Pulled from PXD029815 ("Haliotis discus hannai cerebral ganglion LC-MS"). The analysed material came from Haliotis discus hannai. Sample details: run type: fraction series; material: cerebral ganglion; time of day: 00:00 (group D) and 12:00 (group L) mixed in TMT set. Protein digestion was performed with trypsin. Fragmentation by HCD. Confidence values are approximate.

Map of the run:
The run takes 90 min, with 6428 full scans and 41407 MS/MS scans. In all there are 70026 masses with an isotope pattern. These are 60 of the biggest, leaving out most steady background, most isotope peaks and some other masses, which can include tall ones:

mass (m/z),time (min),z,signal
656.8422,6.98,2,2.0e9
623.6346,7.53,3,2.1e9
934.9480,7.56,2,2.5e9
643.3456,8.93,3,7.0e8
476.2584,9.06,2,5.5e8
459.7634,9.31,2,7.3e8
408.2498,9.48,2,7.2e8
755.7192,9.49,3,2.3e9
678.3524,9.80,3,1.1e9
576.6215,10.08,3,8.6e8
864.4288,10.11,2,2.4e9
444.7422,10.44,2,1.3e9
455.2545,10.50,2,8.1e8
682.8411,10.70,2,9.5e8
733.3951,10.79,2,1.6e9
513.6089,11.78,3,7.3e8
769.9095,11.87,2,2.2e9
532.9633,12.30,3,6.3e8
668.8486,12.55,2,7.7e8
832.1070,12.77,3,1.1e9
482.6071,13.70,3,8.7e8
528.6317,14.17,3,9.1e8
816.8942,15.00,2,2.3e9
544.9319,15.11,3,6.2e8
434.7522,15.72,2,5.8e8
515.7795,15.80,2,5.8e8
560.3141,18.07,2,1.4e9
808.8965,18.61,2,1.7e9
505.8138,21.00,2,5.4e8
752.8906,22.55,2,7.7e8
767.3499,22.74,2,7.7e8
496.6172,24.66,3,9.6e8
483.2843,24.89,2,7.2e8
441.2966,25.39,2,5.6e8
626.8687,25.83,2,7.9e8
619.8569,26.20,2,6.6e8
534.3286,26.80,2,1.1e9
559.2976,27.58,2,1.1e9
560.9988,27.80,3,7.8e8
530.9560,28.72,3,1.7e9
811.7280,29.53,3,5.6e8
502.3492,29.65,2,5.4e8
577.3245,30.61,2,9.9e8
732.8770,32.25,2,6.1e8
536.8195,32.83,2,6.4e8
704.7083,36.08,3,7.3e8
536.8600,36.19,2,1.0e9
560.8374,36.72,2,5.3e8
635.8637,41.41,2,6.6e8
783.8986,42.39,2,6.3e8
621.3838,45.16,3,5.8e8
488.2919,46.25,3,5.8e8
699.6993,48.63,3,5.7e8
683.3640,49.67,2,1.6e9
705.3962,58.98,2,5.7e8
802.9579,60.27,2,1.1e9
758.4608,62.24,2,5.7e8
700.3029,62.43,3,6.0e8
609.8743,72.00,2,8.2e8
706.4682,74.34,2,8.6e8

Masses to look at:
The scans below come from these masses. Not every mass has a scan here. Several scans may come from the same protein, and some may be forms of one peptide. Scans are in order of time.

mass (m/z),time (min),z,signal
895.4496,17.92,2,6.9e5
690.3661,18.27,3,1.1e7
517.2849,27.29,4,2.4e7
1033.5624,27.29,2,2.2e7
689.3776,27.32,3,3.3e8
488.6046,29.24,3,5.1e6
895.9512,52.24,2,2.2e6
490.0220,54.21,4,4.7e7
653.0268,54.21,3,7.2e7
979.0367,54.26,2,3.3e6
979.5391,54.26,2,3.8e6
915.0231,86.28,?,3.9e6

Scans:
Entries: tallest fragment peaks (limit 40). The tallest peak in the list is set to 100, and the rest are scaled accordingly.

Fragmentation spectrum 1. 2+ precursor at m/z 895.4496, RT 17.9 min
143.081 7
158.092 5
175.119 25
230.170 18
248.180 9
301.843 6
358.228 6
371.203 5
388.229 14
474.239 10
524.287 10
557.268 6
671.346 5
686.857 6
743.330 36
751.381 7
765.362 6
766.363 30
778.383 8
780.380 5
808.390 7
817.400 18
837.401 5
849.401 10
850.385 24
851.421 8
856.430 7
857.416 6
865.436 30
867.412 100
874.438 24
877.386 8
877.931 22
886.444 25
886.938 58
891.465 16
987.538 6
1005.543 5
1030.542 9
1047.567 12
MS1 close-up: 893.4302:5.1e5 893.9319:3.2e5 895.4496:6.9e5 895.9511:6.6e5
Possible identities:
1. AAEERADRLFNENVR, very high
Protein: Paramyosin (A0A286QYA2, Haliotis discus)
Marked peaks: 143.081 is b2; 158.092 is y1-NH3; 175.119 is y1; 371.203 is y3-NH3; 388.229 is y3; 524.287 is y8++; 557.268 is b5; 686.857 is y11-NH3++; 743.330 is b7; 751.381 is y12-NH3++; 778.383 is y6; 808.390 is b14++; 851.421 is y14-NH3++; 874.438 is y7-NH3; 886.444 is prec-H2O++; 886.938 is prec-NH3++; 891.465 is y7; 1030.542 is y8-NH3; 1047.567 is y8

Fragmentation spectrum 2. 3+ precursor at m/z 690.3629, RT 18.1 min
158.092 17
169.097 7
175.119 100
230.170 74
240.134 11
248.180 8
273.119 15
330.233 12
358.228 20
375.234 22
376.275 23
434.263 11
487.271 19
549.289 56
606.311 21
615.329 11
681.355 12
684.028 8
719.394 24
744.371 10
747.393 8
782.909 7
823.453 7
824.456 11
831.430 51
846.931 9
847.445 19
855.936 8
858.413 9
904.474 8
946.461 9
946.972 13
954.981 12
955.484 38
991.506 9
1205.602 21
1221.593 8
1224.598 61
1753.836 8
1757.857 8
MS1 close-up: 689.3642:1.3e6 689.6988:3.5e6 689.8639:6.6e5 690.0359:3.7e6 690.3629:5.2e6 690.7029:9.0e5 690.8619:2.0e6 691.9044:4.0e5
Possible identities:
1. [TMT6plex]-QEQENYK[TMT6plex]N[Deamidated]AESLR with an M+1 precursor, moderate
2. [TMT6plex]-QEQEN[Deamidated]YK[TMT6plex]NAESLR with an M+1 precursor, very low
Protein: Paramyosin (A0A286QYA2, Haliotis discus)
Marked peaks under the best match: 158.092 is y1-NH3; 175.119 is y1; 230.170 is cleaved tag; 330.233 is a1; 358.228 is b1; 375.234 is y3; 487.271 is b2; 615.329 is b3; 681.355 is b7-NH3++; 684.028 is prec-H2O+++; 744.371 is b4; 782.909 is b9++; 858.413 is b5

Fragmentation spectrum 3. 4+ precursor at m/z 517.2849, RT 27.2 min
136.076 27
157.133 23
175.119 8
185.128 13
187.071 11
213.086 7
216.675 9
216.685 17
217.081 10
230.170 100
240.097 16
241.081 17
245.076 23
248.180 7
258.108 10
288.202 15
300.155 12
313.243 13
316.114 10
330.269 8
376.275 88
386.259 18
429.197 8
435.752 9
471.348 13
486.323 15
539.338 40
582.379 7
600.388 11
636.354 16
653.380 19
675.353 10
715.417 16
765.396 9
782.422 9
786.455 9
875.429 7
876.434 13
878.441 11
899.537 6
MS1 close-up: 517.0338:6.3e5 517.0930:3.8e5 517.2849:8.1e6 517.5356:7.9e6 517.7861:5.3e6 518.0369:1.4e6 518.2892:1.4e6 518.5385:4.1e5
Possible identities:
1. LADELK[TMT6plex]QEQENYK[TMT6plex], very high
Protein: Paramyosin (A0A286QYA2, Haliotis discus)
Marked peaks: 136.076 is imm(Y); 157.133 is a2; 185.128 is b2; 230.170 is cleaved tag; 300.155 is b3; 316.114 is int. ADE; 376.275 is y1; 429.197 is b4; 539.338 is y2; 582.379 is int. ELK[TMT6plex]-H2O; 600.388 is int. ELK[TMT6plex]; 636.354 is y3-NH3; 653.380 is y3; 715.417 is int. DELK[TMT6plex]; 765.396 is y4-NH3; 782.422 is y4; 899.537 is b6

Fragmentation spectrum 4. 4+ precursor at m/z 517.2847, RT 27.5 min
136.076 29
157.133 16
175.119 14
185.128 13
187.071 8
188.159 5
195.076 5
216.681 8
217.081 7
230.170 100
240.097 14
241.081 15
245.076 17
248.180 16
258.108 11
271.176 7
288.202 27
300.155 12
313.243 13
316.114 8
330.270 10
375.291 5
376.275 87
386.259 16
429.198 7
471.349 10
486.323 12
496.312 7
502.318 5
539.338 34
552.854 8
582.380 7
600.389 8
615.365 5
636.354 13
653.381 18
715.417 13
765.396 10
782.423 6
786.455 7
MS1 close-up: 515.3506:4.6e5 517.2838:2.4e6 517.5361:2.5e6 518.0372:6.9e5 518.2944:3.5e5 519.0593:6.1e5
The same precursor as scan 3 and at about the same time. The peaks in common include scan 3's b2, b3, b4, y1, y2, y3 and y4.
Possible identities:
1. LADELK[TMT6plex]QEQENYK[TMT6plex], very high
Protein: Paramyosin (A0A286QYA2, Haliotis discus)
Marked peaks: 136.076 is imm(Y); 157.133 is a2; 185.128 is b2; 230.170 is cleaved tag; 300.155 is b3; 316.114 is int. ADE; 376.275 is y1; 429.198 is b4; 539.338 is y2; 582.380 is int. ELK[TMT6plex]-H2O; 600.389 is int. ELK[TMT6plex]; 615.365 is int. K[TMT6plex]QE; 636.354 is y3-NH3; 653.381 is y3; 715.417 is int. DELK[TMT6plex]; 765.396 is y4-NH3; 782.423 is y4

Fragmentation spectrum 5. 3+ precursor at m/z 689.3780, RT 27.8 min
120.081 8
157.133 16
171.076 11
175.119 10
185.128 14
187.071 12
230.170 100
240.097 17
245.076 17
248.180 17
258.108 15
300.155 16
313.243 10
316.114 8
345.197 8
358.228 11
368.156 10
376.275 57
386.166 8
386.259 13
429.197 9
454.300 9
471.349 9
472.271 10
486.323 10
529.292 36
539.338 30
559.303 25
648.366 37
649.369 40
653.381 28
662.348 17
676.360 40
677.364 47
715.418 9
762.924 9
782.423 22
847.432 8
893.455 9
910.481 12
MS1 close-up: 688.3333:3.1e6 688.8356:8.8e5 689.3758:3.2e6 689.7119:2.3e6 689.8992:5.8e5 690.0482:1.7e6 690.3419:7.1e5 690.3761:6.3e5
Same neutral mass as scan 3, in a different charge state. Shared peaks include that scan's b2, b3, b4, y1, y2, y3 and y4.
Possible identities:
1. LADELK[TMT6plex]QEQENYK[TMT6plex], very high
Protein: Paramyosin (A0A286QYA2, Haliotis discus)
Marked peaks: 157.133 is a2; 185.128 is b2; 230.170 is cleaved tag; 300.155 is b3; 316.114 is int. ADE; 368.156 is int. QEQ-H2O; 376.275 is y1; 386.166 is int. QEQ; 429.197 is b4; 539.338 is y2; 653.381 is y3; 715.418 is int. DELK[TMT6plex]; 762.924 is y8++; 782.423 is y4; 893.455 is y5-NH3; 910.481 is y5

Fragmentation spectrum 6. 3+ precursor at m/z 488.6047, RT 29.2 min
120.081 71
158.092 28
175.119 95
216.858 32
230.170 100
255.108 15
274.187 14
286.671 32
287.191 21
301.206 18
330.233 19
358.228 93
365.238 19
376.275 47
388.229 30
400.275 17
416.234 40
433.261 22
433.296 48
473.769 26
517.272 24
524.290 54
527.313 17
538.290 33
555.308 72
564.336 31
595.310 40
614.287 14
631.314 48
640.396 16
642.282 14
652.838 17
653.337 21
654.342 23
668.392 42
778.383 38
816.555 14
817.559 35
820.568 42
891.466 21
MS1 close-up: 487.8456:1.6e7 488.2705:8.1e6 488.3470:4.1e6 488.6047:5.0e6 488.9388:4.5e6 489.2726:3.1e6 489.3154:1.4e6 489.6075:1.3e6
Possible identities:
1. [TMT6plex]-ADRLFNENVR with an M+1 precursor, very high
Protein: Paramyosin (A0A286QYA2, Haliotis discus)
Marked peaks: 120.081 is imm(F); 158.092 is y1-NH3; 175.119 is y1; 230.170 is cleaved tag; 274.187 is y2; 286.671 is b3++; 301.206 is b1; 388.229 is y3; 416.234 is b2; 473.769 is b6++; 517.272 is y4; 524.290 is y8++; 538.290 is b7++; 555.308 is b3-NH3; 595.310 is b8++; 614.287 is y5-NH3; 631.314 is y5; 668.392 is b4-NH3; 778.383 is y6; 891.466 is y7

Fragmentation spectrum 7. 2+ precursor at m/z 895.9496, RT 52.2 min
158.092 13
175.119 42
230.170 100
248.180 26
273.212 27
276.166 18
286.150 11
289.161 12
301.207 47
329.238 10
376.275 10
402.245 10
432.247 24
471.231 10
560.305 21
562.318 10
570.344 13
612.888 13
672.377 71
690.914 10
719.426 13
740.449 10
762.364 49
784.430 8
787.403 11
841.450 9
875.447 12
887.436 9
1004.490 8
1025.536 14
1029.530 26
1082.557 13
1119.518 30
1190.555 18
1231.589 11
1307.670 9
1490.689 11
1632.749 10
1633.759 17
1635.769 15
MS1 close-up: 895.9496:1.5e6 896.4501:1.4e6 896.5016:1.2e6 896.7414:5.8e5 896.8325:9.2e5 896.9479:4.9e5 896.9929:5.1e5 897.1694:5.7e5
Possible identities:
1. [TMT6plex]-AMQSDLEDAINAQR, very high
Protein: Paramyosin (A0A286QYA2, Haliotis discus)
Marked peaks: 158.092 is y1-NH3; 175.119 is y1; 230.170 is cleaved tag; 273.212 is a1; 286.150 is y2-NH3; 301.207 is b1; 432.247 is b2; 471.231 is y4-NH3; 560.305 is b3; 672.377 is y6; 762.364 is b5; 787.403 is y7; 875.447 is b6; 887.436 is prec-NH3++; 1004.490 is b7; 1029.530 is y9; 1119.518 is b8; 1190.555 is b9; 1231.589 is y11; 1490.689 is y13

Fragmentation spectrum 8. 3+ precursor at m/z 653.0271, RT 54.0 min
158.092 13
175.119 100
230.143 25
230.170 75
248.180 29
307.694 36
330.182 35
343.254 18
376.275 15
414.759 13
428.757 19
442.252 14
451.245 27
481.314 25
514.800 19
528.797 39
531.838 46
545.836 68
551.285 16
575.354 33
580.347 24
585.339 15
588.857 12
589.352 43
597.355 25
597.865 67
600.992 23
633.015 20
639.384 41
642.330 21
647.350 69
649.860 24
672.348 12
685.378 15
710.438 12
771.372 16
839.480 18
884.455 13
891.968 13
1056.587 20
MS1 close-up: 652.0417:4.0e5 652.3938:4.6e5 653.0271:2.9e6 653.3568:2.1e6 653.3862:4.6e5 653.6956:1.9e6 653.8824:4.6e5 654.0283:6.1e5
Possible identities:
1. [TMT6plex]-IRDLEAELEAEQRR, very high
Protein: Paramyosin (A0A286QYA2, Haliotis discus)
Marked peaks: 158.092 is y1-NH3; 175.119 is y1; 230.143 is y3++; 230.170 is cleaved tag; 307.694 is b3++; 330.182 is y5++; 343.254 is b1; 428.757 is b5++; 442.252 is y3-NH3; 451.245 is y7++; 528.797 is b7++; 551.285 is y9++; 585.339 is b8++; 597.355 is b3-NH3; 642.330 is y5-NH3; 647.350 is prec-NH3+++; 649.860 is b9++; 672.348 is y11++; 685.378 is b10++; 710.438 is b4-NH3; 771.372 is y6-NH3; 839.480 is b5-NH3; 884.455 is y7-NH3; 1056.587 is b7

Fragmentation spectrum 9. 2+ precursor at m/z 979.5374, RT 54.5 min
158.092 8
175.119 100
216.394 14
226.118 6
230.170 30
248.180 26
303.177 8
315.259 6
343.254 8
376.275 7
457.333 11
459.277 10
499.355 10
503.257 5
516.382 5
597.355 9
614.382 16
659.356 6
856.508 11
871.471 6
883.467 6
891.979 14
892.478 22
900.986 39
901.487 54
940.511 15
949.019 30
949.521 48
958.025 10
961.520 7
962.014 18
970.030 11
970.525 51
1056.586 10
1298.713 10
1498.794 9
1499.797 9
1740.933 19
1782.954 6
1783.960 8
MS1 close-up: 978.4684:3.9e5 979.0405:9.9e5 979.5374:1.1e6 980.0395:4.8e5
Possible identities:
1. [TMT6plex]-IRDLEAELEAEQRR with an M+1 precursor, very high
Protein: Paramyosin (A0A286QYA2, Haliotis discus)
Marked peaks: 158.092 is y1-NH3; 175.119 is y1; 230.170 is cleaved tag; 315.259 is a1; 343.254 is b1; 459.277 is y3; 499.355 is b2; 597.355 is b3-NH3; 614.382 is b3; 659.356 is y5; 856.508 is b5; 883.467 is y7-H2O; 891.979 is b13++; 892.478 is b13++ M+1; 901.487 is y7; 970.030 is prec-H2O++; 970.525 is prec-NH3++; 1056.586 is b7; 1298.713 is b9; 1498.794 is b11; 1499.797 is b11 M+1; 1782.954 is b13; 1783.960 is b13 M+1

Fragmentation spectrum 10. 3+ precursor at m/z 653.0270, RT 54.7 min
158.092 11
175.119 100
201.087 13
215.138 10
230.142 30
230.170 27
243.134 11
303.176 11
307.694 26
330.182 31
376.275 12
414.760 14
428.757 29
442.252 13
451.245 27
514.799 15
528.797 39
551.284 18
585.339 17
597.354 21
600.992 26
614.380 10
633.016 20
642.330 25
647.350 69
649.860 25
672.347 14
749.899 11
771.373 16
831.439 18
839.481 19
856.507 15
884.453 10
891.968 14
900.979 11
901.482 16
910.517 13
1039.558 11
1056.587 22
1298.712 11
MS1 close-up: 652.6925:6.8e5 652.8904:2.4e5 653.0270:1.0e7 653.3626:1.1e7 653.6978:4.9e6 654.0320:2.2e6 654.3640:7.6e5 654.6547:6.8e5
Same precursor as scan 8. Shared peaks include that scan's b8++, b9++, y1, y3++, y5++, y7++, y9++ and y11++.
Possible identities:
1. [TMT6plex]-IRDLEAELEAEQRR, very high
Protein: Paramyosin (A0A286QYA2, Haliotis discus)
Marked peaks: 158.092 is y1-NH3; 175.119 is y1; 201.087 is int. EA; 215.138 is int. LE-CO; 230.142 is y3++; 230.170 is cleaved tag; 243.134 is int. LE; 307.694 is b3++; 330.182 is y5++; 428.757 is b5++; 442.252 is y3-NH3; 451.245 is y7++; 528.797 is b7++; 551.284 is y9++; 585.339 is b8++; 597.354 is b3-NH3; 614.380 is b3; 642.330 is y5-NH3; 647.350 is prec-NH3+++; 649.860 is b9++; 672.347 is y11++; 749.899 is b11++; 771.373 is y6-NH3; 839.481 is b5-NH3; 856.507 is b5; 884.453 is y7-NH3; 901.482 is y7; 910.517 is b6-NH3; 1039.558 is b7-NH3; 1056.587 is b7; 1298.712 is b9

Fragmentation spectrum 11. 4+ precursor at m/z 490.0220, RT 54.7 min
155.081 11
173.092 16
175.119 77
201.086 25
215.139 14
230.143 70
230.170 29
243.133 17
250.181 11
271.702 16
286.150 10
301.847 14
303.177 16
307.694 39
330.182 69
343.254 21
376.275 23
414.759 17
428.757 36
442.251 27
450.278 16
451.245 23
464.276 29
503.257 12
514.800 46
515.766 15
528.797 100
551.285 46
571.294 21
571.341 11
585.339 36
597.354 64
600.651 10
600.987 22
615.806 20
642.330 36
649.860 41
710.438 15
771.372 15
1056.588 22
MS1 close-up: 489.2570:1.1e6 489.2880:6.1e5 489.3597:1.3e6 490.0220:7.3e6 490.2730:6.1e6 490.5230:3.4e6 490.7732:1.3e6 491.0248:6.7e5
Same neutral mass as scan 10, at another charge and at about the same time. Shared peaks include scan 10's b7++, b8++, b9++, y1, y3++, y5++, y7++ and y9++.
Possible identities:
1. [TMT6plex]-IRDLEAELEAEQRR, very high
Protein: Paramyosin (A0A286QYA2, Haliotis discus)
Marked peaks: 173.092 is int. EA-CO; 175.119 is y1; 201.086 is int. EA; 215.139 is int. LE-CO; 230.143 is y3++; 230.170 is cleaved tag; 243.133 is int. LE; 250.181 is b2++; 286.150 is y4-NH3++; 307.694 is b3++; 330.182 is y5++; 343.254 is b1; 428.757 is b5++; 442.251 is y3-NH3; 451.245 is y7++; 464.276 is b6++; 515.766 is y8++; 528.797 is b7++; 551.285 is y9++; 571.294 is y4-NH3; 585.339 is b8++; 597.354 is b3-NH3; 615.806 is y10++; 642.330 is y5-NH3; 649.860 is b9++; 710.438 is b4-NH3; 771.372 is y6-NH3; 1056.588 is b7

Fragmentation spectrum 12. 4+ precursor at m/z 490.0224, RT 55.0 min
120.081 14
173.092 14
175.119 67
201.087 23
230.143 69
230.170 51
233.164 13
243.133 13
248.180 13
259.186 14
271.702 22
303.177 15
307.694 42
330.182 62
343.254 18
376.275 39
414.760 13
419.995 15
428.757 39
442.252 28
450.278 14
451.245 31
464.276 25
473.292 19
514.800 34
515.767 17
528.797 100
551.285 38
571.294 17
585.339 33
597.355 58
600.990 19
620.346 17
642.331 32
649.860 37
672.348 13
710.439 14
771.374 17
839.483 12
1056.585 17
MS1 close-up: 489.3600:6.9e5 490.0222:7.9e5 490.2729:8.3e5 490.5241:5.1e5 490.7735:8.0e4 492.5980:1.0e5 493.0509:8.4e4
Same neutral mass as scan 8, at another charge. Shared peaks include scan 8's b8++, b9++, y1, y3++, y5++, y7++, y9++ and y11++.
Possible identities:
1. [TMT6plex]-IRDLEAELEAEQRR, very high
Protein: Paramyosin (A0A286QYA2, Haliotis discus)
Marked peaks: 173.092 is int. EA-CO; 175.119 is y1; 201.087 is int. EA; 230.143 is y3++; 230.170 is cleaved tag; 243.133 is int. LE; 307.694 is b3++; 330.182 is y5++; 343.254 is b1; 428.757 is b5++; 442.252 is y3-NH3; 451.245 is y7++; 464.276 is b6++; 515.767 is y8++; 528.797 is b7++; 551.285 is y9++; 571.294 is y4-NH3; 585.339 is b8++; 597.355 is b3-NH3; 642.331 is y5-NH3; 649.860 is b9++; 672.348 is y11++; 710.439 is b4-NH3; 771.374 is y6-NH3; 839.483 is b5-NH3; 1056.585 is b7

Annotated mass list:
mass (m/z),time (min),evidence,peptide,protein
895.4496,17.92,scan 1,AAEERADRLFNENVR,Paramyosin (A0A286QYA2)
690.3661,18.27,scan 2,[TMT6plex]-QEQENYK[TMT6plex]N[Deamidated]AESLR with an M+1 precursor (uncertain),Paramyosin (A0A286QYA2)
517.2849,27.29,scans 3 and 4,LADELK[TMT6plex]QEQENYK[TMT6plex],Paramyosin (A0A286QYA2)
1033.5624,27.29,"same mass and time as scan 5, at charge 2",LADELK[TMT6plex]QEQENYK[TMT6plex],Paramyosin (A0A286QYA2)
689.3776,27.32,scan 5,LADELK[TMT6plex]QEQENYK[TMT6plex],Paramyosin (A0A286QYA2)
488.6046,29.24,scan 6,[TMT6plex]-ADRLFNENVR with an M+1 precursor,Paramyosin (A0A286QYA2)
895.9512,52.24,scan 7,[TMT6plex]-AMQSDLEDAINAQR,Paramyosin (A0A286QYA2)
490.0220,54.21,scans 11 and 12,[TMT6plex]-IRDLEAELEAEQRR,Paramyosin (A0A286QYA2)
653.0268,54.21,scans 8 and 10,[TMT6plex]-IRDLEAELEAEQRR,Paramyosin (A0A286QYA2)
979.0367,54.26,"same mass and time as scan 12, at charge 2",[TMT6plex]-IRDLEAELEAEQRR,Paramyosin (A0A286QYA2)
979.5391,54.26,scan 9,[TMT6plex]-IRDLEAELEAEQRR with an M+1 precursor,Paramyosin (A0A286QYA2)
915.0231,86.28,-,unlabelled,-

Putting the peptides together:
- Scans 1, 2, 3, 4, 5, 6, 7, 8, 9, 10, 11 and 12: 6 peptides of Paramyosin (A0A286QYA2, Haliotis discus). These scans cover residues 659-706 and 742-755 of its 860 residues.